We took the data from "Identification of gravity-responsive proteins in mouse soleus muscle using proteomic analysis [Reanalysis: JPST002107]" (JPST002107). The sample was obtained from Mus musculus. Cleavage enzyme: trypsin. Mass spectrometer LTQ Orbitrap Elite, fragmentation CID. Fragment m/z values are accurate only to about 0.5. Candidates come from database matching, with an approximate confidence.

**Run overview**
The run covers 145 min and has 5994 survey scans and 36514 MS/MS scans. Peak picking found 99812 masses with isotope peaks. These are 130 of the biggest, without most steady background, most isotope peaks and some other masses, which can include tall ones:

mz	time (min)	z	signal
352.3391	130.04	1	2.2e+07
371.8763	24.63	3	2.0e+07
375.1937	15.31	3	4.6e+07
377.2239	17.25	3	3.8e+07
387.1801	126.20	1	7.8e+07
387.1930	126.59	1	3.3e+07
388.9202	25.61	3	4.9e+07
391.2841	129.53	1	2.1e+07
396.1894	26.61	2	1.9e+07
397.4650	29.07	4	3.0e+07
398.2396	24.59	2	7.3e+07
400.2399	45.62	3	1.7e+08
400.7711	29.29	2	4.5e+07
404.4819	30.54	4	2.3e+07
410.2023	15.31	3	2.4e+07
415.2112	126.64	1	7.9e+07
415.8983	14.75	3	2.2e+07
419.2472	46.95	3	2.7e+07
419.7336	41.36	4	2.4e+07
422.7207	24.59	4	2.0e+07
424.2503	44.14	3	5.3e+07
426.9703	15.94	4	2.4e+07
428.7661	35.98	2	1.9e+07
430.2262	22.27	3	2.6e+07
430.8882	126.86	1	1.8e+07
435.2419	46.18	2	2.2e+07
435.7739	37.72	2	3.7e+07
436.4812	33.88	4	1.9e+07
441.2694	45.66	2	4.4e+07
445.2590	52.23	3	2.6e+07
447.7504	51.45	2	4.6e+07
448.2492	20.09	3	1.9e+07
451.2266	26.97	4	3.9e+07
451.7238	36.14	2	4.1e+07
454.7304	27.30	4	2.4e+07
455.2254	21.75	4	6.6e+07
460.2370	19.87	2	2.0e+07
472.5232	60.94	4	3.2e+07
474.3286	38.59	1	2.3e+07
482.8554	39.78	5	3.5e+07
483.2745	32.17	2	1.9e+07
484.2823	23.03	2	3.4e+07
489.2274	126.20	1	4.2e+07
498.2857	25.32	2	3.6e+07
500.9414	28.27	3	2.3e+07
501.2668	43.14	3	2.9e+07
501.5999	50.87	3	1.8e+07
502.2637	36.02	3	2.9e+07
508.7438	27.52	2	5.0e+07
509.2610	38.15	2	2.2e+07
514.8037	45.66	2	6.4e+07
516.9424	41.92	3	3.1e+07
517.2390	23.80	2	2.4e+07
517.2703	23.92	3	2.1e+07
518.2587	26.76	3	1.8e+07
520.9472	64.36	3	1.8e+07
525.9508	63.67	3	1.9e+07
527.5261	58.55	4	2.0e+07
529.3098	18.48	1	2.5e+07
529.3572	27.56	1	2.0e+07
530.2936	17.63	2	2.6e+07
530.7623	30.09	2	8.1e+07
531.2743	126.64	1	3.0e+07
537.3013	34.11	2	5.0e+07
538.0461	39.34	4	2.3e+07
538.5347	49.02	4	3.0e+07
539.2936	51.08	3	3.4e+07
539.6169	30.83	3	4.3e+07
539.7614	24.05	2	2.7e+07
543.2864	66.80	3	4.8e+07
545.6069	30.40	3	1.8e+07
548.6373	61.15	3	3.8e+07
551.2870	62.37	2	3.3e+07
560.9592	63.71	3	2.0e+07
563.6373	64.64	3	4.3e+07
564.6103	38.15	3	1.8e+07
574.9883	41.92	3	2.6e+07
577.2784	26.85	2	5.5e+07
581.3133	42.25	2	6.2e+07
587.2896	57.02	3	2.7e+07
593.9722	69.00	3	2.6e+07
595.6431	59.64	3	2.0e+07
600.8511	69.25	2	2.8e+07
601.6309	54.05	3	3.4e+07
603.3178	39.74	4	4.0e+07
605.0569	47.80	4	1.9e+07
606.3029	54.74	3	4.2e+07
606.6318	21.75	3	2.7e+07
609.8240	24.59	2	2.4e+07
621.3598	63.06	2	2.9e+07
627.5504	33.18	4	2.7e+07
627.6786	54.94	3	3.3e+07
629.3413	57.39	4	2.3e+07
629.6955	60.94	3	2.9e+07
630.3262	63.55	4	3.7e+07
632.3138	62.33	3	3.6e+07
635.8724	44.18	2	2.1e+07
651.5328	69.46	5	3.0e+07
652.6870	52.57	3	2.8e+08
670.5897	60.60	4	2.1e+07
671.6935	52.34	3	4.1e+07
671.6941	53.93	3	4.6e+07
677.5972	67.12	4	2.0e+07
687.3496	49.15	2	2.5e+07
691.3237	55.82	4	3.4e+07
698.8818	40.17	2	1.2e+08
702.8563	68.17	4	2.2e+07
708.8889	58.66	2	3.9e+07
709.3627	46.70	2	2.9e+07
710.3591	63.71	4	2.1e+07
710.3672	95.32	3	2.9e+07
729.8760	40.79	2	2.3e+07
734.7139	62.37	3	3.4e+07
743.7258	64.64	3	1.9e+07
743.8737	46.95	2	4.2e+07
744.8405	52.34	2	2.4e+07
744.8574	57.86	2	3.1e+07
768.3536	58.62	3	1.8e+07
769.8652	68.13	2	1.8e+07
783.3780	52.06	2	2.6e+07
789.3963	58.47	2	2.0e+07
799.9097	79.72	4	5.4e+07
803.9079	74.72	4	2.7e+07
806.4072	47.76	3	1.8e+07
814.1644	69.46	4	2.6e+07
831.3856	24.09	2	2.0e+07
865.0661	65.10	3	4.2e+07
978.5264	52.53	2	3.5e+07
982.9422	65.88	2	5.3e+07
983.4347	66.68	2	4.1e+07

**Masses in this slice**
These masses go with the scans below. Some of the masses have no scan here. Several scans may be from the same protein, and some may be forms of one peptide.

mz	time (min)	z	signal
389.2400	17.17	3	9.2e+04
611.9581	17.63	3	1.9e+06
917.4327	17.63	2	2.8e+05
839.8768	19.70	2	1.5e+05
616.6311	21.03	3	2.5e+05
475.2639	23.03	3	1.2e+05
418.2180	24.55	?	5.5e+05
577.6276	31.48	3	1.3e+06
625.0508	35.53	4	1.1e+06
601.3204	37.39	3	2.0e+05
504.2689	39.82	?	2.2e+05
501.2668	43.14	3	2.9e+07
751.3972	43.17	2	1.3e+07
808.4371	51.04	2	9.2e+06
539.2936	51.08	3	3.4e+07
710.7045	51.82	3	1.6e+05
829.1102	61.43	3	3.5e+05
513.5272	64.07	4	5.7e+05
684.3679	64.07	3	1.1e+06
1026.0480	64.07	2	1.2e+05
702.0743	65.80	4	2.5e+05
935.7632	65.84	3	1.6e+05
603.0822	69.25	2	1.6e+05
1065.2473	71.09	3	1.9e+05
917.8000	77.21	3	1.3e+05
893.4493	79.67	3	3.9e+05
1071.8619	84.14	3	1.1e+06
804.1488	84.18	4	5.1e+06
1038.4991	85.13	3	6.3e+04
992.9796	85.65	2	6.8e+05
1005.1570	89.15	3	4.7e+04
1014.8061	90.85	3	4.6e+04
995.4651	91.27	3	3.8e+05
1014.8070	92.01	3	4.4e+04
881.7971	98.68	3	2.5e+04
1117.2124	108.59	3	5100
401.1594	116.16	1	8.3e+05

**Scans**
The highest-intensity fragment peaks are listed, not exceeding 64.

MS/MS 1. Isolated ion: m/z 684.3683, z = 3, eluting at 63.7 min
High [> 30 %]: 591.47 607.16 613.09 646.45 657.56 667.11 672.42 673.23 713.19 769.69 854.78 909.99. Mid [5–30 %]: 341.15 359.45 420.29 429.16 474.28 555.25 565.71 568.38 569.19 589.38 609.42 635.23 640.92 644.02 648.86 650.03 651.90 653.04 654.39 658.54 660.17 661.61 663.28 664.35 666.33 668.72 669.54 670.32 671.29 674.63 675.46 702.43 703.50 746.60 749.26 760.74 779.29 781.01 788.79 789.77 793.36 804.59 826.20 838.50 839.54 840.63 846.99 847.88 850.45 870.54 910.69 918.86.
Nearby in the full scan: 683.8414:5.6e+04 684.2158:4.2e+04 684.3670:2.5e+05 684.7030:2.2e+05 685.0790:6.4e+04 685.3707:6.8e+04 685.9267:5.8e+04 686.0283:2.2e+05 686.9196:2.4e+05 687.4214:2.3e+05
Fragment assignments:
474.28  y4
589.38  y5 +D
702.43  y6 +L
839.54  y7 +H
591.47  y10(2+) +TQL
648.86  y11(2+) +D
713.19  y12(2+) +K
769.69  y13(2+) +L
826.20  y14(2+) +I
854.78  y15(2+) +G
613.09  y16(3+) +Q
646.45  y17(3+) +T
870.54  b8
607.16  b11(2+) +TQL
789.77  b14(2+) +HLD
846.99  b15(2+) +D
703.50  y6 13C
840.63  y7 13C
Proposed sequence: NTQGILKDTQLHLDDALR
How sure: 99%
Source protein: Myosin-2 (Myh2, G3UW82) (or a close relative)

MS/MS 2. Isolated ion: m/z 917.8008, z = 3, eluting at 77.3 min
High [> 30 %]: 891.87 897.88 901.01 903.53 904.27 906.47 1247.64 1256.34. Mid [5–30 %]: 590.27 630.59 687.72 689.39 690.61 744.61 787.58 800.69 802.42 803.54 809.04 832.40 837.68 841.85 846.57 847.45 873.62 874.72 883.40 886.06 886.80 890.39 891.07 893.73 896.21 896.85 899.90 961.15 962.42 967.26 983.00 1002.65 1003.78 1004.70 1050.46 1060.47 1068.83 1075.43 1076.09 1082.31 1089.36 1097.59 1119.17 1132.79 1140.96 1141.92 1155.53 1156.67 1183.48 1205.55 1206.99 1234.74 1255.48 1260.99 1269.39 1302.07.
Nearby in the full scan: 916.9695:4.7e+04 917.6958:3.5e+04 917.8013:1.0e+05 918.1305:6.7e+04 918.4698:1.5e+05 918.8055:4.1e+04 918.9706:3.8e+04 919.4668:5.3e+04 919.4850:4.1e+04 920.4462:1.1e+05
Fragment assignments:
590.27  y5
873.62  y8 +ALV
1002.65  y9 +E
630.59  y11(2+) +EK
809.04  y14(2+) +Q[Deamidated]LD
1068.83  y18(2+)
1140.96  y20(2+) +SG
1205.55  y21(2+) +E
1255.48  y22(2+) +T
962.42  b9-NH3
689.39  y6 or b12(2+)
Proposed sequence: LQTESGEFSRQ[Deamidated]LDEKEALVSQLSR
How sure: 25%
Runners-up: LQTESGEFSR[Deamidated]QLDEKEALVSQLSR (20%)
The site of the modification is ambiguous.
Source protein: Myosin-2 (Myh2, G3UW82), if the peptide is right

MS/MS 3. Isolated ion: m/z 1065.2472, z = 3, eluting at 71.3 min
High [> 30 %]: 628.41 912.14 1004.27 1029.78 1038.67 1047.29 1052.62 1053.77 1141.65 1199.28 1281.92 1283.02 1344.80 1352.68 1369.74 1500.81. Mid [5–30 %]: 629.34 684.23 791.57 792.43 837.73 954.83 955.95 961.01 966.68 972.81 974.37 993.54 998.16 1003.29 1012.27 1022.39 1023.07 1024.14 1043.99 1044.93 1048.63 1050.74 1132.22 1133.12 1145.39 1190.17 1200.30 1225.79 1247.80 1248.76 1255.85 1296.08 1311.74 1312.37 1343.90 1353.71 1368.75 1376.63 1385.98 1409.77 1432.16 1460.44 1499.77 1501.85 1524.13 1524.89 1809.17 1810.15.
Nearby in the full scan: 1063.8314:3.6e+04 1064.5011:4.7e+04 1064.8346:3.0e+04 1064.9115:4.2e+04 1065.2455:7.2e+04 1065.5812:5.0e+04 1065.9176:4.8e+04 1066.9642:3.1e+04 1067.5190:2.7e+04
Fragment assignments:
998.16  y17(2+)
1141.65  y20(2+) +ASE
1255.85  y22(2+) +LD
1312.37  y23(2+) +L
1376.63  y24(2+) +E
961.01  y25(3+) +Q
684.23  b6
912.14  b8 +LD
1145.39  b20(2+)
1296.08  b23(2+) +TSL
1352.68  b24(2+) +I
1409.77  b25(2+) +N
1460.44  b26(2+) +T
1524.13  b27(2+) +K
1199.28  b11 or y21(2+)
Proposed sequence: IAEQELLDASERVQLLHTQN[Deamidated]TSLINTKK
How sure: 45%
Runners-up: IAEQELLDASERVQLLHTQ[Deamidated]NTSLINTKK (20%); IAEQELLDASERVQ[Deamidated]LLHTQNTSLINTKK (10%); IAEQELLDASERVQLLHTQNTSLIN[Deamidated]TKK (10%)
The site of the modification is ambiguous.
Source protein: Myosin-2 (Myh2, G3UW82) (or a close relative)

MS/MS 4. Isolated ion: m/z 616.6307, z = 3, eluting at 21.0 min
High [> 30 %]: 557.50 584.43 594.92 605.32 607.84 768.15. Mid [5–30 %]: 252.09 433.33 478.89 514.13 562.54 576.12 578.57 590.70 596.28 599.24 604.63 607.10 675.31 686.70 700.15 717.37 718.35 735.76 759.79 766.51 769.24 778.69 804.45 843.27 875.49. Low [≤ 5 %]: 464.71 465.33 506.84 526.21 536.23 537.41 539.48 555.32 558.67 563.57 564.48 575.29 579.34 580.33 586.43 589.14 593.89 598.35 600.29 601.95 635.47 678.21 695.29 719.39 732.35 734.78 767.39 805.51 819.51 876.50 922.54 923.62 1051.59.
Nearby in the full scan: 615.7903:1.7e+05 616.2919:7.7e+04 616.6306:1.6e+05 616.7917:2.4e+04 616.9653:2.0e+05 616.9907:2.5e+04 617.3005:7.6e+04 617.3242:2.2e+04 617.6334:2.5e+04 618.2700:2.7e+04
Fragment assignments:
433.33  y4
675.31  y6 +LE
804.45  y7 +E
875.49  y8 +A
557.50  y10(2+) +TH
686.70  y12(2+) +EE
768.15  y13(2+) +Y
717.37  b5-H2O
718.35  b5-NH3
578.57  b9-H2O(2+)
778.69  b13-H2O(2+)
514.13  b8-H2O(2+) or b8-NH3(2+)
719.39  b5-NH3 13C
805.51  y7 13C
876.50  y8 13C
Proposed sequence: QK[Carbamidomethyl]YEETHAELEASQK
How sure: 40%
Runners-up: [Carbamidomethyl]-QKYEETHAELEASQK (30%)
The site of the modification is ambiguous.
Source protein: Myosin-2 (Myh2, G3UW82) (or a close relative), if the peptide is right

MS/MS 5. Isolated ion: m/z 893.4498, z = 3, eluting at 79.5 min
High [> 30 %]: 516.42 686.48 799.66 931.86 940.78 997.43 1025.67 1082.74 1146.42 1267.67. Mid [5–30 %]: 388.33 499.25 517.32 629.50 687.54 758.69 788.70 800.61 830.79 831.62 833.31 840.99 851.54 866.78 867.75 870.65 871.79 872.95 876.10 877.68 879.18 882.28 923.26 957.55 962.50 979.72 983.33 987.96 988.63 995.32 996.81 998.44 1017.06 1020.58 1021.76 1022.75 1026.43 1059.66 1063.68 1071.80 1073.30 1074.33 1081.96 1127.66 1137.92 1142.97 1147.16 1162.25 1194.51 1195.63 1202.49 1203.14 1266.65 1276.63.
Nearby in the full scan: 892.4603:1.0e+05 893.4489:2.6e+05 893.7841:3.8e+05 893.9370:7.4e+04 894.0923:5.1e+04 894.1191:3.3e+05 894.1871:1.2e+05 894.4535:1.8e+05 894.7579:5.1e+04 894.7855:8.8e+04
Fragment assignments:
388.33  y3 +LQK
516.42  y4 +Q
629.50  y5 +I
686.48  y6 +G
799.66  y7 +I
870.65  y8 +A
1127.66  y10 +EQ
1071.80  y19(2+)
758.69  y20(3+) +M
851.54  b7
840.99  b14(2+)
940.78  b16(2+) +QA
997.43  b17(2+) +I
1025.67  b18(2+) +G
1081.96  b19(2+) +I
1146.42  b20(2+) +Q
962.50  b8-NH3
1073.30  b19-H2O(2+)
517.32  y4 13C
687.54  y6 13C
800.61  y7 13C
Proposed sequence: EFEMSNLQSKIEDEQAIGIQLQK
How sure: 99%
Source protein: Myosin-2 (Myh2, G3UW82)

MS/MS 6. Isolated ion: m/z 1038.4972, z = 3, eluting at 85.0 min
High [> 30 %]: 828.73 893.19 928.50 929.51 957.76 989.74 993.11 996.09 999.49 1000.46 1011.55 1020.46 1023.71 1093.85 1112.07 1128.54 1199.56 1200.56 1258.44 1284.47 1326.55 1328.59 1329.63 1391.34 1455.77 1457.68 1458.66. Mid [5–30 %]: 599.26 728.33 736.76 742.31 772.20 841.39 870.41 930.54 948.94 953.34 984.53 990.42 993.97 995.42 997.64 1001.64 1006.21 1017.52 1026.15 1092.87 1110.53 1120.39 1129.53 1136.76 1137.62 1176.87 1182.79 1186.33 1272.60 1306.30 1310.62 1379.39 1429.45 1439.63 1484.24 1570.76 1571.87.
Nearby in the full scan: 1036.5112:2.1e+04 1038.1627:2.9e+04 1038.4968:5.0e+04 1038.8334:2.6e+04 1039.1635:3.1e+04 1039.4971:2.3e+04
Fragment assignments:
599.26  y5
728.33  y6 +E
841.39  y7 +L
928.50  y8 +S
999.49  y9 +A
1128.54  y10 +E
1199.56  y11 +A
1328.59  y12 +E
1457.68  y13 +E
1570.76  y14 +L
1429.45  y25(2+)
953.34  y25(3+)
996.09  y26(3+) +Q
742.31  b6
870.41  b7 +K
1272.60  b10 +C[Carbamidomethyl]EL
1093.85  b19(2+)
1258.44  b22(2+) +SLE
1326.55  b23(2+) +H
1391.34  b24(2+) +E
1455.77  b25(2+) +E
1110.53  y10-H2O
1310.62  y12-H2O
1439.63  y13-H2O
1306.30  y23-H2O(2+)
948.94  b16-H2O(2+)
984.53  b17-H2O(2+)
1484.24  b26(2+) or y26-H2O(2+)
929.51  y8 13C
1000.46  y9 13C
1129.53  y10 13C
1329.63  y12 13C
1458.66  y13 13C
1571.87  y14 13C
Proposed sequence: KQVEQEKC[Carbamidomethyl]ELQ[Deamidated]AALEEAEASLEHEEGK
How sure: 35%
Runners-up: KQVEQEKC[Carbamidomethyl]EIQ[Deamidated]AALEEAEASLEHEEGK (35%); KQVEQEKC[Carbamidomethyl]ELQAALEEAEASLEHEEGK selected as M+1 (15%)
Source protein: Myosin-2 (Myh2, G3UW82) (or a close relative)

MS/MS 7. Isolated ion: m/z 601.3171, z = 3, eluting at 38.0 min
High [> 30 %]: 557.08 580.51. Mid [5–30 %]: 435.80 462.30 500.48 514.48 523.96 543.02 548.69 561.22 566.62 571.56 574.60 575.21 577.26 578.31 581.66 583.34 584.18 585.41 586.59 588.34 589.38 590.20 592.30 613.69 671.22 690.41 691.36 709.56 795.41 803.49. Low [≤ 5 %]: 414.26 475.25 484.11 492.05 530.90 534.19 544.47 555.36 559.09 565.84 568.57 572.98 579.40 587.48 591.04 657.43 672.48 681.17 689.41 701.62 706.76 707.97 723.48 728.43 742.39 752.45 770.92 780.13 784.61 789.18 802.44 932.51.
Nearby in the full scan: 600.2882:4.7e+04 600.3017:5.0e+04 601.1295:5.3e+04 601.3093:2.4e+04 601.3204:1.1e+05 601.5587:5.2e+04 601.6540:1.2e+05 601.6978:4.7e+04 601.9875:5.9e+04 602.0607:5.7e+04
Fragment assignments:
462.30  y4
577.26  y5 +D
690.41  y6 +L
803.49  y7 +L
932.51  y8 +E
435.80  b7(2+)
500.48  b8(2+) +E
557.08  b9(2+) +L
613.69  b10(2+) +L
671.22  b11(2+) +D
586.59  y10-H2O(2+)
578.31  y5 13C
691.36  y6 13C
Proposed sequence: [Carbamidomethyl]-SRKIAEQELLDASER
How sure: 35%
Runners-up: SRK[Carbamidomethyl]IAEQELLDASER (25%); SRKIAE[Carbamidomethyl]QELLDASER (10%)
The site of the modification is ambiguous.
Source protein: Myosin-2 (Myh2, G3UW82) (or a close relative), if the peptide is right

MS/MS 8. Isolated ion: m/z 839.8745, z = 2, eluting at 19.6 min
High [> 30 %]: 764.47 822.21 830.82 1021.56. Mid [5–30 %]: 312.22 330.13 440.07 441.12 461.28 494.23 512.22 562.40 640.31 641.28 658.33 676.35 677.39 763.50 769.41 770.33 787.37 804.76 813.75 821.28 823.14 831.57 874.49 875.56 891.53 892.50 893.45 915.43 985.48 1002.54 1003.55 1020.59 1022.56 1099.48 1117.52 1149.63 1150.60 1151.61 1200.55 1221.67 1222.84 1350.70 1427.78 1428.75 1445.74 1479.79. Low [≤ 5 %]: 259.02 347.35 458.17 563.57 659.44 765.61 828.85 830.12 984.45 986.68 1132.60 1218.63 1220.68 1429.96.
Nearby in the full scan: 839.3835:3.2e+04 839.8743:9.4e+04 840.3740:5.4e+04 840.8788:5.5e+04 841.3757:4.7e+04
Fragment assignments:
347.35  y3 +LSK
461.28  y4 +N
562.40  y5 +T
677.39  y6 +N[Deamidated]
764.47  y7 +S
892.50  y8 +Q
1021.56  y9 +E
1150.60  y10 +E
1221.67  y11 +A
1350.70  y12 +E
1479.79  y13 +E
458.17  b4
658.33  b6 +AE
787.37  b7 +E
915.43  b8 +Q
1002.54  b9 +S
1117.52  b10 +N[Deamidated]
1218.63  b11 +T
1445.74  b13 +NL
874.49  y8-H2O
875.56  y8-NH3
1132.60  y10-H2O
312.22  b3-NH3
441.12  b4-NH3
512.22  b5-NH3
640.31  b6-H2O
641.28  b6-NH3
769.41  b7-H2O
770.33  b7-NH3
984.45  b9-H2O
985.48  b9-NH3
1099.48  b10-H2O
1200.55  b11-H2O
830.82  precursor-H2O(2+)
563.57  y5 13C
765.61  y7 13C
893.45  y8 13C
1022.56  y9 13C
1151.61  y10 13C
1222.84  y11 13C
Proposed sequence: QAEEAEEQSN[Deamidated]TNLSK
How sure: 98%
Source protein: Myosin-2 (Myh2, G3UW82)

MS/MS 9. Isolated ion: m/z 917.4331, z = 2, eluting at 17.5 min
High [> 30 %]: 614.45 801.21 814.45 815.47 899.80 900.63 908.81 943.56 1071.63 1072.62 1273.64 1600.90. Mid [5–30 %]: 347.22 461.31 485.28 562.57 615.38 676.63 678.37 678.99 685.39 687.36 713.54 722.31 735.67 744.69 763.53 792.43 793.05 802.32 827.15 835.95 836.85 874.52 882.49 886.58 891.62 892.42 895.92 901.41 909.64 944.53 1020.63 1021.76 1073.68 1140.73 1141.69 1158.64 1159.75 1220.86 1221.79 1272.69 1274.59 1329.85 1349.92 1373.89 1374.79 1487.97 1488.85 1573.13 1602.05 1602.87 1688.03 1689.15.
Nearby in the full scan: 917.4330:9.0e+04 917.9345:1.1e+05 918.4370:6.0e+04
Compared with scan 8, this peptide measures about 155.12 Da heavier. Recurring here: that scan's y3, y4 and y5. Moved by the same mass: scan 8's b10 to 1272.69 (b11 here), b13 to 1600.90 (b14 here).
Fragment assignments:
347.22  y3 +LSK
461.31  y4 +N
562.57  y5 +T
676.63  y6 +N
763.53  y7 +S
891.62  y8 +Q
1020.63  y9 +E
1220.86  y11 +AE
485.28  b4
614.45  b5 +E
685.39  b6 +A
814.45  b7 +E
943.56  b8 +E
1071.63  b9 +Q
1158.64  b10 +S
1272.69  b11 +N
744.69  b13(2+) +TN
1600.90  b14 +L
801.21  b14(2+)
1688.03  b15 +S
874.52  y8-NH3
1141.69  b10-NH3
908.81  precursor-H2O(2+)
615.38  b5 13C
815.47  b7 13C
944.53  b8 13C
1021.76  y9 13C
1072.62  b9 13C
1159.75  b10 13C
1221.79  y11 13C
1602.05  b14 13C
Proposed sequence: RQAEEAEEQSNTNLSK
How sure: 99%
Source protein: Myosin-2 (Myh2, G3UW82)

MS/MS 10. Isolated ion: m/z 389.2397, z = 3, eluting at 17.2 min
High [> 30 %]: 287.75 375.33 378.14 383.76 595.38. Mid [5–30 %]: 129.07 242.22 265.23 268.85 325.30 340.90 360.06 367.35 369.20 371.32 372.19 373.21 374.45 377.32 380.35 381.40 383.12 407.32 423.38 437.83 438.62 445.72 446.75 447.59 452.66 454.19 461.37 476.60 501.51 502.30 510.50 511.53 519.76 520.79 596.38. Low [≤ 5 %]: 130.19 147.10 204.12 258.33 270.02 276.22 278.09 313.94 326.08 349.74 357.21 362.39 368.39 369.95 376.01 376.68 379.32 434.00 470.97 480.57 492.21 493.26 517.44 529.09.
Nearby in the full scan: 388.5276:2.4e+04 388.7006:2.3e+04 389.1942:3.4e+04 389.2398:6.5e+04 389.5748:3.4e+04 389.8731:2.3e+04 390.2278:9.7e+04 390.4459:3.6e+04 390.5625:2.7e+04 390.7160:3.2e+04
Fragment assignments:
147.10  y1 +K
517.44  y4 +EKI
380.35  y6(2+) +EL
407.32  b3 +RIH
268.85  b4(2+) +E
510.50  b8(2+)
129.07  a1 or y1-H2O
242.22  a2 or y2-H2O
371.32  y3-NH3 or y6-H2O(2+)
Proposed sequence: RIHELEKIK
How sure: 90%
Source protein: Myosin-2 (Myh2, G3UW82) (or a close relative)

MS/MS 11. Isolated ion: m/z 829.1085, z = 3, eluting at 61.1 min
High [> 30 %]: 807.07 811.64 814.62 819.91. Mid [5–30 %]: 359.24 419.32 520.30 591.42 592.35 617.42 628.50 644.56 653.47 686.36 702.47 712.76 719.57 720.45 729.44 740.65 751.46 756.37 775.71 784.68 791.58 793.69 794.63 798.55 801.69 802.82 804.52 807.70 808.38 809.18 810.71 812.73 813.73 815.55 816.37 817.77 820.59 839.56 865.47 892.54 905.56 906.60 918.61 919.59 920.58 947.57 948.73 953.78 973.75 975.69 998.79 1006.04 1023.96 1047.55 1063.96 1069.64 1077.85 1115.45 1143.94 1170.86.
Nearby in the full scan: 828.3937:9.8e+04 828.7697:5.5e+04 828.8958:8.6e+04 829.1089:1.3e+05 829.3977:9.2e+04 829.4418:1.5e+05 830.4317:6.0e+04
Fragment assignments:
359.24  y3 +ALR
702.47  y6 +LDD
839.56  y7 +H
591.42  y10(2+) +TQL
918.61  y16(2+)
947.57  b8
948.73  b16(2+)
1006.04  b17(2+) +D
816.37  b7-H2O
814.62  b14-H2O(2+)
Proposed sequence: NYRNTQGILKDTQLHLDDALR selected as M+1
How sure: 60%
Source protein: Myosin-2 (Myh2, G3UW82) (or a close relative), if the peptide is right

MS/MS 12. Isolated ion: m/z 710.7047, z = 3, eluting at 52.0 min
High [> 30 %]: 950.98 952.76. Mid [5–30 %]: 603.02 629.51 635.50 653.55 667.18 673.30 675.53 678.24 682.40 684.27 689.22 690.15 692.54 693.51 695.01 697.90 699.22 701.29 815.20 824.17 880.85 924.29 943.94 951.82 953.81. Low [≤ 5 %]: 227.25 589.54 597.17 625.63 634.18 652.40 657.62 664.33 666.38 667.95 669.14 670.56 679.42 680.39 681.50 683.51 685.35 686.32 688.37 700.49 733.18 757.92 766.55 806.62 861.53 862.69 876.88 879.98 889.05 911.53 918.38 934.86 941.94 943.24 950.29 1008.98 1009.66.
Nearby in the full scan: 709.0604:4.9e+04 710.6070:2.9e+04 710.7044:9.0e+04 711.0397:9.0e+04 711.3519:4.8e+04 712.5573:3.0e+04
Fragment assignments:
652.40  y10(2+)
766.55  y12(2+) +ID
824.17  y13(2+) +D
880.85  y14(2+) +I
952.76  y16(2+) +GS
635.50  y16(3+)
1008.98  y17(2+) +L
673.30  y17(3+)
227.25  b2 +LL
701.29  y11-NH3(2+) or y11-H2O(2+)
943.94  y16-NH3(2+) or y16-H2O(2+)
Proposed sequence: LLGSIDIDHTQYK[Carbamidomethyl]FGHTK
How sure: 20%
Runners-up: LLGSIDIDH[Carbamidomethyl]TQYKFGHTK (15%); LLGSIDIDHTQYKFGH[Carbamidomethyl]TK (5%)
The site of the modification is ambiguous.
Source protein: Myosin-2 (Myh2, G3UW82) (or a close relative), if the peptide is right

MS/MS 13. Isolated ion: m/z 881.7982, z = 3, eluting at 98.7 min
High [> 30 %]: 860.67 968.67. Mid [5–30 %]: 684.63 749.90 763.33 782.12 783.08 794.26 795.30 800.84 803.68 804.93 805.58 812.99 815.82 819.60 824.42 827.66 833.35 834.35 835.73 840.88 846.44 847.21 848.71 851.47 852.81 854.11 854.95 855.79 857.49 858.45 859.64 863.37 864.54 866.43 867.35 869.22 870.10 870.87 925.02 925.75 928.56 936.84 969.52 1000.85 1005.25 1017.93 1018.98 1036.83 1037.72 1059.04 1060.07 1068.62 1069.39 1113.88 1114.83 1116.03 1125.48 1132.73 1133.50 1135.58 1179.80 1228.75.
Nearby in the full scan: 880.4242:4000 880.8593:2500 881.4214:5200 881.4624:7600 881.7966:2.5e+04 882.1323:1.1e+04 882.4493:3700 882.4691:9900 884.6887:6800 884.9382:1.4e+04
Fragment assignments:
925.02  y15(2+)
968.67  y16(2+) +S
1017.93  y17(2+) +V
1068.62  y18(2+) +T
1132.73  y19(2+) +Q
794.26  b8
1125.48  b11 +ALF
819.60  b15(2+)
Proposed sequence: GSSFQTVSALFRENLNKLM[Oxidation]TNLR selected as M+1
How sure: 90%
Source protein: Myosin-2 (Myh2, G3UW82) (or a close relative)

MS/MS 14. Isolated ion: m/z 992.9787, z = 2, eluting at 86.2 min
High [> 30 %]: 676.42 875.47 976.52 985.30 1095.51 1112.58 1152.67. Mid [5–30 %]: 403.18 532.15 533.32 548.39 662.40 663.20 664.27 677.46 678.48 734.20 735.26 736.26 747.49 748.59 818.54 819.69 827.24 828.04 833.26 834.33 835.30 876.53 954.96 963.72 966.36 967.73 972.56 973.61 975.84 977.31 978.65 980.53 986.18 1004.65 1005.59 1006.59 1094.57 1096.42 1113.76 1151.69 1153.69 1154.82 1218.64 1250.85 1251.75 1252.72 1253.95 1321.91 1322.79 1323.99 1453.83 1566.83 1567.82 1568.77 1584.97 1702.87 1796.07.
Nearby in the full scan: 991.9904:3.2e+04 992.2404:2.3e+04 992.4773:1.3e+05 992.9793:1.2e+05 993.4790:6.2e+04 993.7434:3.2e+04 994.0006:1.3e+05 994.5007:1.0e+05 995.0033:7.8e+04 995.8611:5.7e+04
Fragment assignments:
676.42  y5
747.49  y6 +A
818.54  y7 +A
1004.65  y9 +GE
1151.69  y10 +F
1250.85  y11 +V
1321.91  y12 +A
827.24  y15(2+) +AEM
875.47  y16-H2O(2+)
Proposed sequence: [Carbamyl]-SSDAEMAVFGEAAPYLRK
How sure: 85%
Source protein: Myosin-2 (Myh2, G3UW82) (or a close relative)

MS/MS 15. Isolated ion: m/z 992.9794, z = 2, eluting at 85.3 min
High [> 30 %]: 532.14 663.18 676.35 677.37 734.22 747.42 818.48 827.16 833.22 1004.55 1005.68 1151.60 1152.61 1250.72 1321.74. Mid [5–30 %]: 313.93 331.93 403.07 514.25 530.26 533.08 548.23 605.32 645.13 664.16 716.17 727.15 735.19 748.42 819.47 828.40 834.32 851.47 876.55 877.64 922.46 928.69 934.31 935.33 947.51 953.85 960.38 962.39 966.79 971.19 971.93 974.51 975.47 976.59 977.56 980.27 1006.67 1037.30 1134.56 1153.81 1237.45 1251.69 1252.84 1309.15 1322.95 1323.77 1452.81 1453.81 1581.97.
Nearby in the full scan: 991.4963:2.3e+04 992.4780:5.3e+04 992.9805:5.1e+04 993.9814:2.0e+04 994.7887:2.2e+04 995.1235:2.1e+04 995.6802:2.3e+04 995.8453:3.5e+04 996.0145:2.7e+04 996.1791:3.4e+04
The same precursor as scan 14. Recurring here: scan 14's y5, y6, y7, y9, y10, y11, y12 and y15(2+).
Fragment assignments:
676.35  y5
747.42  y6 +A
818.48  y7 +A
947.51  y8 +E
1004.55  y9 +G
1151.60  y10 +F
1250.72  y11 +V
1321.74  y12 +A
1452.81  y13 +M
727.15  y13(2+)
1581.97  y14 +E
827.16  y15(2+) +A
834.32  b8
1134.56  y10-NH3
677.37  y5 13C
748.42  y6 13C
819.47  y7 13C
1005.68  y9 13C
1152.61  y10 13C
1251.69  y11 13C
1453.81  y13 13C
Proposed sequence: [Carbamyl]-SSDAEMAVFGEAAPYLRK
How sure: 85%
Source protein: Myosin-2 (Myh2, G3UW82) (or a close relative)

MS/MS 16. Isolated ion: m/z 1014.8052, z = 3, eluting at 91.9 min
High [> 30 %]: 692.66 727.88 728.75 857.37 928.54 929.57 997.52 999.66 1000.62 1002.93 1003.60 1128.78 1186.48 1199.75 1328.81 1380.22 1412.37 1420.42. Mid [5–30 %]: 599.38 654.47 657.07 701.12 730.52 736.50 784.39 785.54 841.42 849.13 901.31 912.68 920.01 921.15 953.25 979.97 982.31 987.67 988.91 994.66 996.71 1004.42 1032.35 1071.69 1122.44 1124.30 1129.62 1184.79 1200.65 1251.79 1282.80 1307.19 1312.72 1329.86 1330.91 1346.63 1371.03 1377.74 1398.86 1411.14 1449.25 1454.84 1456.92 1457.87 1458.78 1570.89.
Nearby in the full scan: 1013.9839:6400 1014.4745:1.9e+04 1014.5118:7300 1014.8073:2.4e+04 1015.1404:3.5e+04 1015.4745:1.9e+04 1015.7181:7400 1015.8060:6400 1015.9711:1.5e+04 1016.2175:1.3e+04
Fragment assignments:
599.38  y5
841.42  y7 +LE
928.54  y8 +S
999.66  y9 +A
1128.78  y10 +E
1199.75  y11 +A
1328.81  y12 +E
1570.89  y14 +LE
857.37  y16(2+) +AA
1122.44  y20(2+)
1420.42  b24(2+)
1071.69  b8-H2O
1184.79  b9-H2O
1312.72  b10-H2O
1454.84  b12-H2O
1457.87  y13 or y25(2+)
929.57  y8 13C
1000.62  y9 13C
1129.62  y10 13C
1200.65  y11 13C
1329.86  y12 13C
Proposed sequence: QVEQEK[Carboxymethyl]C[Carbamidomethyl]ELQAALEEAEASLEHEEGK
How sure: 35%
Runners-up: QVEQEK[Carboxymethyl]C[Carbamidomethyl]EIQAALEEAEASLEHEEGK (35%)
Leucine and isoleucine cannot be told apart here.
Source protein: Myosin-2 (Myh2, G3UW82) (or a close relative), if the peptide is right

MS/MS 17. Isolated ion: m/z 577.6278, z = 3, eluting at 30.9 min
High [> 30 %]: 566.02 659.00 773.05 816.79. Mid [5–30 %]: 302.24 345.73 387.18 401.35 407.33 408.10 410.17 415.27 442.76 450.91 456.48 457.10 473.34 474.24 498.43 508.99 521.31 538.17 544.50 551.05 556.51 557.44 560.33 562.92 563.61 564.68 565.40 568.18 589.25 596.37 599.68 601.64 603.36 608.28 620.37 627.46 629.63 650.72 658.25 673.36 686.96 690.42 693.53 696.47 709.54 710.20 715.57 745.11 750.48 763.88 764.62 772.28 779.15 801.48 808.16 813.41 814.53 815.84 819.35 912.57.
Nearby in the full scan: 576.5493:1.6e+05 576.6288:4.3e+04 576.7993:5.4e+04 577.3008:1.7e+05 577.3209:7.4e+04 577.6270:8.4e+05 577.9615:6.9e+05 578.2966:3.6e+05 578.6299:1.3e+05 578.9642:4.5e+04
Fragment assignments:
474.24  y3 +QK[Carbamyl]R
603.36  y4 +E
302.24  y4(2+)
690.42  y5 +S
345.73  y5(2+)
819.35  y6 +E
410.17  y6(2+)
816.79  y13(2+)
498.43  b4
627.46  b5 +E
813.41  b7 +GE
407.33  b7(2+)
912.57  b8 +V
521.31  b9(2+) +E
629.63  b11(2+) +SE
693.53  b12(2+) +Q
779.15  b13(2+) +K[Carbamyl]
801.48  y6-H2O
814.53  b7 13C
Proposed sequence: VRELEGEVESEQK[Carbamyl]R
How sure: 90%
Source protein: Myosin-2 (Myh2, G3UW82)

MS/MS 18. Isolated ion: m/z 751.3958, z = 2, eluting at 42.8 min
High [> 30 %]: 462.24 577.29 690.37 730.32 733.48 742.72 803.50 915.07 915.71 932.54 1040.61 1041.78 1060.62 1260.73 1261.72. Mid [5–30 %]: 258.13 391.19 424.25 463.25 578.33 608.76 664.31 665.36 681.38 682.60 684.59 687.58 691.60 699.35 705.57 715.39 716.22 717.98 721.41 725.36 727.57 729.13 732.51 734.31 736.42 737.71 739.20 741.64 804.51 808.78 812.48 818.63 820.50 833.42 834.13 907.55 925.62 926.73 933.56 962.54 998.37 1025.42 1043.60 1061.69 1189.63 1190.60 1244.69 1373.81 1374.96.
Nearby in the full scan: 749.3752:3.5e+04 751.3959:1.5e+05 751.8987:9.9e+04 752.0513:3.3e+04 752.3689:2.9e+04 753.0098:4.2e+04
Fragment assignments:
391.19  y3 +SER
462.24  y4 +A
577.29  y5 +D
690.37  y6 +L
803.50  y7 +L
932.54  y8 +E
1060.62  y9 +Q
1189.63  y10 +E
1260.73  y11 +A
1373.81  y12 +I
687.58  y12(2+)
699.35  b6
812.48  b7 +L
925.62  b8 +L
1040.61  b9 +D
1043.60  y9-NH3
424.25  b4-H2O
681.38  b6-H2O
907.55  b8-H2O
742.72  precursor-H2O(2+)
463.25  y4 13C
578.33  y5 13C
804.51  y7 13C
926.73  b8 13C
933.56  y8 13C
1041.78  b9 13C
1061.69  y9 13C
1190.60  y10 13C
1261.72  y11 13C
1374.96  y12 13C
Proposed sequence: KIAEQELLDASER
How sure: 99%
Source protein: Myosin-2 (Myh2, G3UW82) (or a close relative)

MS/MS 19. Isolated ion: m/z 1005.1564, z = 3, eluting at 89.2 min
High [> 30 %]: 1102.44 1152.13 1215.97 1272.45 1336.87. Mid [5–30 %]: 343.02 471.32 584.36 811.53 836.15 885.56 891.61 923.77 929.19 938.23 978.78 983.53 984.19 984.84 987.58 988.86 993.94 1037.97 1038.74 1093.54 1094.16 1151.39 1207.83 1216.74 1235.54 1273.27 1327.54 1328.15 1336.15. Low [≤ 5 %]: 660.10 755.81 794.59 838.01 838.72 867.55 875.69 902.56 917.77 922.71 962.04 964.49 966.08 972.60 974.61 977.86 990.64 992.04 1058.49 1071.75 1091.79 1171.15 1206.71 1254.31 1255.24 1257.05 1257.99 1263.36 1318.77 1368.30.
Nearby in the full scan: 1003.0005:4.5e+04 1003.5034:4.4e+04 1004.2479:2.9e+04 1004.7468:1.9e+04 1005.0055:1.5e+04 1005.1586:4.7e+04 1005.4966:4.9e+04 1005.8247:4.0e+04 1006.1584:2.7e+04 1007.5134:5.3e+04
Fragment assignments:
1318.77  y10
838.01  y14(2+)
902.56  y15(2+) +E
938.23  y16(2+) +A
1037.97  y18(2+) +AE
1102.44  y19(2+) +Q
1151.39  y20(2+) +V
1215.97  y21(2+) +Q
1272.45  y22(2+) +L
1336.15  y23(2+) +Q
343.02  b3 +NDL
471.32  b4 +Q
584.36  b5 +L
811.53  b7 +QV
1171.15  b21(2+)
1257.05  b22(2+) +D[Carbamidomethyl]
972.60  y7-NH3
929.19  y24(3+) or y16-H2O(2+)
Proposed sequence: NDLQLQVQAEAEGLADAEERC[Carbamidomethyl]D[Carbamidomethyl]QLIK
How sure: 15%
Runners-up: NDLQLQVQAEAEGLADAEE[Carbamidomethyl]RC[Carbamidomethyl]DQLIK (10%); NDLQLQVQAEAEGLADAE[Carbamidomethyl]ERC[Carbamidomethyl]DQLIK (10%)
The site of the modification is ambiguous.
Source protein: Myosin-2 (Myh2, G3UW82), if the peptide is right

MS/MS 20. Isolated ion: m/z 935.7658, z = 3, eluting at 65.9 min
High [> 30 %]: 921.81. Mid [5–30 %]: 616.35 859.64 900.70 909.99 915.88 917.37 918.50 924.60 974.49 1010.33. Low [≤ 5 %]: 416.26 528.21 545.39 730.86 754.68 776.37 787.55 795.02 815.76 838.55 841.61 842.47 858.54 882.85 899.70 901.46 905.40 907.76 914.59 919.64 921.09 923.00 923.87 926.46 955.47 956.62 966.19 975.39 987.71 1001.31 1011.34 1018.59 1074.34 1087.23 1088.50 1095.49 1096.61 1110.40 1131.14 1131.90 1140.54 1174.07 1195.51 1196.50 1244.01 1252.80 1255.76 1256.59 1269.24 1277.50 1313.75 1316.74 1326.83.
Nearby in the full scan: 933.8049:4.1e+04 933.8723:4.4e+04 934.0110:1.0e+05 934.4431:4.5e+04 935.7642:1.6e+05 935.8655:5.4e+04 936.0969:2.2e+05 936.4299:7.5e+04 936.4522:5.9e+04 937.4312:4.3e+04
Fragment assignments:
545.39  y4
616.35  y5 +A
1088.50  y9
795.02  b12(2+)
859.64  b13(2+) +E
1095.49  b17(2+)
1195.51  b19(2+) +AE
Proposed sequence: HDC[Carbamidomethyl]DLLREQYEEEQESKAELQR
How sure: 99%
Source protein: Myosin-2 (Myh2, G3UW82)

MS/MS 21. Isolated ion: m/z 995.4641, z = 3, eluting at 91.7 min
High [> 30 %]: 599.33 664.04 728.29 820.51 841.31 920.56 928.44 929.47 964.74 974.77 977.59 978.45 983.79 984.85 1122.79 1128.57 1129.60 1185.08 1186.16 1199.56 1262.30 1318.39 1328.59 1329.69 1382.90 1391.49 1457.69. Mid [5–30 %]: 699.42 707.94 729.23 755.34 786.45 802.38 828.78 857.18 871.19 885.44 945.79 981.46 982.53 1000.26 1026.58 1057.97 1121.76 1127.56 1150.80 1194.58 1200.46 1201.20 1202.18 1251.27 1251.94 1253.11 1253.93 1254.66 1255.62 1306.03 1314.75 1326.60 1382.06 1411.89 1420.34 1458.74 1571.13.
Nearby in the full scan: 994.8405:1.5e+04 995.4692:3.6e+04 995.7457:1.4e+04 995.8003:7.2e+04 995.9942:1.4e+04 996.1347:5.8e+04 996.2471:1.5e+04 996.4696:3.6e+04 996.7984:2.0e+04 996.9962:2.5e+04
Fragment assignments:
599.33  y5
728.29  y6 +E
841.31  y7 +L
928.44  y8 +S
1128.57  y10 +EA
1199.56  y11 +A
1328.59  y12 +E
1457.69  y13 +E
857.18  y16(2+) +AAL
977.59  y18(2+) +LQ
1186.16  y21(2+) +KC[Carbamidomethyl]E
1314.75  y23(2+) +QE
707.94  b12(2+)
1262.30  b22(2+)
1391.49  b24(2+) +EE
981.46  y9-H2O
1127.56  b9-NH3
1254.66  b10-H2O
755.34  b13-H2O(2+)
1326.60  b23(2+) or b11-NH3
929.47  y8 13C
982.53  y9-H2O 13C
1129.60  y10 13C
1200.46  y11 13C
1329.69  y12 13C
1458.74  y13 13C
Proposed sequence: QVEQEKC[Carbamidomethyl]ELQAALEEAEASLEHEEGK
How sure: 50%
Runners-up: QVEQEKC[Carbamidomethyl]EIQAALEEAEASLEHEEGK (50%)
Leucine and isoleucine cannot be told apart here.
Source protein: Myosin-2 (Myh2, G3UW82) (or a close relative)

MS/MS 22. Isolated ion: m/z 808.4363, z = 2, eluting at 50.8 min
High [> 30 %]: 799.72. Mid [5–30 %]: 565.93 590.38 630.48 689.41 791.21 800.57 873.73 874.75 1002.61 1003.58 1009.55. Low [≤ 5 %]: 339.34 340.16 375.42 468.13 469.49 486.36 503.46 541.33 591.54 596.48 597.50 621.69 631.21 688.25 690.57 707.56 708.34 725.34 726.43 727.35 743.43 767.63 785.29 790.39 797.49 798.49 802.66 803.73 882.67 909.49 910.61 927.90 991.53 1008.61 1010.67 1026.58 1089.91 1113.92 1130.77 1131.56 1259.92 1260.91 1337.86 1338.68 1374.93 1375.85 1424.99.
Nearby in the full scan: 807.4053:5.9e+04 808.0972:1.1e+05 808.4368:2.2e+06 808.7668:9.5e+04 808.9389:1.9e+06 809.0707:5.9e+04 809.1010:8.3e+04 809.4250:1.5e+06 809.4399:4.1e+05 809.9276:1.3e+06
Fragment assignments:
375.42  y3 +LSR
503.46  y4 +Q
590.38  y5 +S
689.41  y6 +V
802.66  y7 +L
873.73  y8 +A
1002.61  y9 +E
1130.77  y10 +K
565.93  y10(2+)
1259.92  y11 +E
630.48  y11(2+)
688.25  y12(2+) +D
1026.58  b9
339.34  b3-H2O
726.43  b6-NH3
797.49  b7-NH3
910.61  b8-NH3
1009.55  b9-NH3
799.72  precursor-H2O(2+)
591.54  y5 13C
690.57  y6 13C
727.35  b6-NH3 13C
798.49  b7-NH3 13C
803.73  y7 13C
874.75  y8 13C
1003.58  y9 13C
1010.67  b9-NH3 13C
1260.91  y11 13C
Proposed sequence: QLDEKEALVSQLSR
How sure: 99%
Source protein: Myosin-2 (Myh2, G3UW82)

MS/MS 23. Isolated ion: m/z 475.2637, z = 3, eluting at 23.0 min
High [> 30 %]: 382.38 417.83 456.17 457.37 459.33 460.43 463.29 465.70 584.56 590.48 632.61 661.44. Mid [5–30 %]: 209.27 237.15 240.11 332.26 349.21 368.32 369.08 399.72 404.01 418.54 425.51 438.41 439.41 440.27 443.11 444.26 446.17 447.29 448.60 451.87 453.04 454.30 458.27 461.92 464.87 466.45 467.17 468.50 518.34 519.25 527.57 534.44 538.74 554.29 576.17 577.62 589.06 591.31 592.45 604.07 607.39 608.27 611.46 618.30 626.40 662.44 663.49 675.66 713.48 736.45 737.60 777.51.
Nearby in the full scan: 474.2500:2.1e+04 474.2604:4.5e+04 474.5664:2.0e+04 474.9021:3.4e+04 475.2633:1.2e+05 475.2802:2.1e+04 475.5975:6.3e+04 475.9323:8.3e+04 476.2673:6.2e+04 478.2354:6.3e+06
Fragment assignments:
349.21  y3 +SSR
590.48  y5 +LQ
661.44  y6 +A
399.72  y7(2+) +H
527.57  y10(2+) +ALA
584.56  y11(2+) +N
626.40  b6
382.38  b7(2+) +H
417.83  b8(2+) +A
591.31  y5 13C
Proposed sequence: AK[Carbamidomethyl]NALAHALQSSR
How sure: 35%
Runners-up: [Carbamidomethyl]-AKNALAHALQSSR (30%)
The site of the modification is ambiguous.
Source protein: Myosin-2 (Myh2, G3UW82) (or a close relative), if the peptide is right

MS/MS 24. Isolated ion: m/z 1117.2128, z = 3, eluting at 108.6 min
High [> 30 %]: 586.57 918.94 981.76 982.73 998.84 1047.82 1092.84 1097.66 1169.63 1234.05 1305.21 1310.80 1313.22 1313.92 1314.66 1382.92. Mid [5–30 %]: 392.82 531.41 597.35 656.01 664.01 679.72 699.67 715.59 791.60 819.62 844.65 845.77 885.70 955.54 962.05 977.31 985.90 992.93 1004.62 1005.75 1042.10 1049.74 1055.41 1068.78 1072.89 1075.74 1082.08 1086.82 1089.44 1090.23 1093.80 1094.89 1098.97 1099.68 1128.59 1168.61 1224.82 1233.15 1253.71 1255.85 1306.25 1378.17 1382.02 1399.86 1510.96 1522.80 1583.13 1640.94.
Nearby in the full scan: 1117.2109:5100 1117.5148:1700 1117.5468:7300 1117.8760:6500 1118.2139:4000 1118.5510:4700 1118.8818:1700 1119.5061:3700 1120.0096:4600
Fragment assignments:
586.57  y5
715.59  y6 +E
844.65  y7 +E
981.76  y8 +H
1310.80  y11 +SLE
656.01  y11(2+)
1382.02  y12 +A
1510.96  y13 +E
791.60  y14(2+) +A
977.31  y17(2+) +LEE
1168.61  y21(2+)
1233.15  y22(2+) +E
1313.22  y23(2+) +C[Carbamidomethyl]
918.94  y24(3+) +K
597.35  b5
1255.85  b10
664.01  b11(2+) +A
699.67  b12(2+) +A
1253.71  b22(2+)
1382.92  b24(2+) +EE
1522.80  b27-H2O(2+)
1099.68  a9
982.73  y8 13C
Proposed sequence: [Gln->pyro-Glu]-QVEQEKC[Carbamidomethyl]ELQAALEEAEASLEHEEGKILR
How sure: 50%
Runners-up: [Gln->pyro-Glu]-QVEQEKC[Carbamidomethyl]EIQAALEEAEASLEHEEGKILR (50%)
Leucine and isoleucine cannot be told apart here.
Source protein: Myosin-2 (Myh2, G3UW82) (or a close relative)

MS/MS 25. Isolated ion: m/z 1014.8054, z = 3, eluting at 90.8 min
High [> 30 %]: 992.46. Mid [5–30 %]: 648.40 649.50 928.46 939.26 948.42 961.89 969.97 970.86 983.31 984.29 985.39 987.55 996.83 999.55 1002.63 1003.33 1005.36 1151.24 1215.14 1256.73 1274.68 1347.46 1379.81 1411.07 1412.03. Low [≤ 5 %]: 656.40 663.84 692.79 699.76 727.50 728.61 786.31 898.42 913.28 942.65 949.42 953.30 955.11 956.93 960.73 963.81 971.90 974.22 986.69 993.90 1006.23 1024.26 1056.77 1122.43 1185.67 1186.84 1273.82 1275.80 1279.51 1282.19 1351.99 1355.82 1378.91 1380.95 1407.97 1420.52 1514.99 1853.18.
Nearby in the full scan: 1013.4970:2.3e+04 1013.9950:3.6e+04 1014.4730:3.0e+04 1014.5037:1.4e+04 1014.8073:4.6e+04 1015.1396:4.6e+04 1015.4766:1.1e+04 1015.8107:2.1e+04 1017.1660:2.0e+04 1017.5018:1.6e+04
Fragment assignments:
928.46  y8
999.55  y9 +A
1215.14  y21(2+)
1279.51  y22(2+) +E
1355.82  b23(2+)
1411.07  b24-H2O(2+)
Proposed sequence: QVEQEK[Carboxymethyl]C[Carbamidomethyl]ELQAALEEAEASLEHEEGK
How sure: 15%
Runners-up: QVEQEK[Carboxymethyl]C[Carbamidomethyl]EIQAALEEAEASLEHEEGK (15%)
Leucine and isoleucine cannot be told apart here.
Source protein: Myosin-2 (Myh2, G3UW82) (or a close relative), if the peptide is right

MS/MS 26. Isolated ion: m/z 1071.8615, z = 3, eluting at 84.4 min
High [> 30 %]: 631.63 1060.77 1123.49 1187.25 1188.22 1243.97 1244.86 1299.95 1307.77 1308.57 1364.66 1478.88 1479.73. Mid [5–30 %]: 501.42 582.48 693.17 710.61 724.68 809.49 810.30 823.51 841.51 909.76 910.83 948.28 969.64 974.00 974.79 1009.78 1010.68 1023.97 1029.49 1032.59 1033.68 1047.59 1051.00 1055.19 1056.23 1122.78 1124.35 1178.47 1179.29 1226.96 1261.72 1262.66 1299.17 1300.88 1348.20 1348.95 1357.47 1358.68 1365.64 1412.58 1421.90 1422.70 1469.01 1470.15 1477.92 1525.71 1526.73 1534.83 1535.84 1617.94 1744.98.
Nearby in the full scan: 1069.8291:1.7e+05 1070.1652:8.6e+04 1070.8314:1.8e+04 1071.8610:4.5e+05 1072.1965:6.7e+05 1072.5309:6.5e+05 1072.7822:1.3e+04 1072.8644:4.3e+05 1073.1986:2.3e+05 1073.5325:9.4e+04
Fragment assignments:
501.42  y4
1261.72  y10
631.63  y10(2+)
724.68  y12(2+) +AD
1617.94  y14 +GL
809.49  y14(2+)
974.00  y17(2+) +EAE
1009.78  y18(2+) +A
1123.49  y20(2+) +VQ
1187.25  y21(2+) +Q
1243.97  y22(2+) +L
1307.77  y23(2+) +Q
1364.66  y24(2+) +L
1421.90  y25(2+) +D
948.28  y25(3+)
1478.88  y26(2+) +N
841.51  b7
969.64  b8 +Q
1299.95  b23(2+)
1357.47  b24(2+) +D
1477.92  b26(2+) +QL
582.48  b5-H2O
1348.20  b24-H2O(2+)
823.51  b7-H2O or y22-H2O(3+)
909.76  y16(2+) or y24(3+)
1262.66  y10 13C
Proposed sequence: EKNDLQLQVQAEAEGLADAEERC[Carbamidomethyl]DQLIK
How sure: 99%
Source protein: Myosin-2 (Myh2, G3UW82)

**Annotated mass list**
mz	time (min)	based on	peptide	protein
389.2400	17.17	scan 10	RIHELEKIK	Myh2 (or a close relative)
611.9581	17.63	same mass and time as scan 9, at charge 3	RQAEEAEEQSNTNLSK	Myh2
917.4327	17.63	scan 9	RQAEEAEEQSNTNLSK	Myh2
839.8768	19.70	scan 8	QAEEAEEQSN[Deamidated]TNLSK	Myh2
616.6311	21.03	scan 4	QK[Carbamidomethyl]YEETHAELEASQK (only a guess)	Myh2 (or a close relative), if the peptide is right
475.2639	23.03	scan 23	AK[Carbamidomethyl]NALAHALQSSR (only a guess)	Myh2 (or a close relative), if the peptide is right
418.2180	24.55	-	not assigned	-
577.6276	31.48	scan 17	VRELEGEVESEQK[Carbamyl]R	Myh2
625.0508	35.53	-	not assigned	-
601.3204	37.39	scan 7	[Carbamidomethyl]-SRKIAEQELLDASER (only a guess)	Myh2 (or a close relative), if the peptide is right
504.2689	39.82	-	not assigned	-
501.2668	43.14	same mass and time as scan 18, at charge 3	KIAEQELLDASER	Myh2 (or a close relative)
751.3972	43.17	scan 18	KIAEQELLDASER	Myh2 (or a close relative)
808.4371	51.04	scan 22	QLDEKEALVSQLSR	Myh2
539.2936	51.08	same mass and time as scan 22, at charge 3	QLDEKEALVSQLSR	Myh2
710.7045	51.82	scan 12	LLGSIDIDHTQYK[Carbamidomethyl]FGHTK (only a guess)	Myh2 (or a close relative), if the peptide is right
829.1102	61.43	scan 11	NYRNTQGILKDTQLHLDDALR selected as M+1 (uncertain)	Myh2 (or a close relative), if the peptide is right
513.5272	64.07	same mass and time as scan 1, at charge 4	NTQGILKDTQLHLDDALR	Myh2 (or a close relative)
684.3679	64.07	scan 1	NTQGILKDTQLHLDDALR	Myh2 (or a close relative)
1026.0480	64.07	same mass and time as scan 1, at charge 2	NTQGILKDTQLHLDDALR	Myh2 (or a close relative)
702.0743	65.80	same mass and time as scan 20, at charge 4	HDC[Carbamidomethyl]DLLREQYEEEQESKAELQR	Myh2
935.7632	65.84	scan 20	HDC[Carbamidomethyl]DLLREQYEEEQESKAELQR	Myh2
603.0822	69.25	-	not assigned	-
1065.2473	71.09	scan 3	IAEQELLDASERVQLLHTQN[Deamidated]TSLINTKK (site uncertain)	Myh2 (or a close relative)
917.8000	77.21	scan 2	LQTESGEFSRQ[Deamidated]LDEKEALVSQLSR (only a guess)	Myh2, if the peptide is right
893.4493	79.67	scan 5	EFEMSNLQSKIEDEQAIGIQLQK	Myh2
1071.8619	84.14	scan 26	EKNDLQLQVQAEAEGLADAEERC[Carbamidomethyl]DQLIK	Myh2
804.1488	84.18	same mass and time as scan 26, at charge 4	EKNDLQLQVQAEAEGLADAEERC[Carbamidomethyl]DQLIK	Myh2
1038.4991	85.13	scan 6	KQVEQEKC[Carbamidomethyl]ELQ[Deamidated]AALEEAEASLEHEEGK (I or L uncertain)	Myh2 (or a close relative)
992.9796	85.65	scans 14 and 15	[Carbamyl]-SSDAEMAVFGEAAPYLRK	Myh2 (or a close relative)
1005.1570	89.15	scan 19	NDLQLQVQAEAEGLADAEERC[Carbamidomethyl]D[Carbamidomethyl]QLIK (only a guess)	Myh2, if the peptide is right
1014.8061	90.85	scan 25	QVEQEK[Carboxymethyl]C[Carbamidomethyl]ELQAALEEAEASLEHEEGK (only a guess)	Myh2 (or a close relative), if the peptide is right
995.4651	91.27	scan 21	QVEQEKC[Carbamidomethyl]ELQAALEEAEASLEHEEGK (I or L uncertain)	Myh2 (or a close relative)
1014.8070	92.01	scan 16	QVEQEK[Carboxymethyl]C[Carbamidomethyl]ELQAALEEAEASLEHEEGK (only a guess)	Myh2 (or a close relative), if the peptide is right
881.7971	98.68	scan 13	GSSFQTVSALFRENLNKLM[Oxidation]TNLR selected as M+1	Myh2 (or a close relative)
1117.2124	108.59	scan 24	[Gln->pyro-Glu]-QVEQEKC[Carbamidomethyl]ELQAALEEAEASLEHEEGKILR (I or L uncertain)	Myh2 (or a close relative)
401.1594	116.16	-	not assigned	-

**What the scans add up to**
- Scans 1, 3, 5, 6, 8, 9, 10, 13, 14, 15, 17, 18, 20, 21, 22, 24 and 26: 16 peptides of Myosin-2 (Myh2, G3UW82). These scans cover residues 2-19, 648-670, 890-917, 1091-1113, 1297-1310, 1345-1366, 1529-1567, 1652-1669, 1707-1735, 1826-1839 and 1887-1902 of its 1942 residues. 9 of the peptides could also come from a close relative. Scans 2, 4, 7, 11, 12, 16, 19, 23 and 25 may belong here too.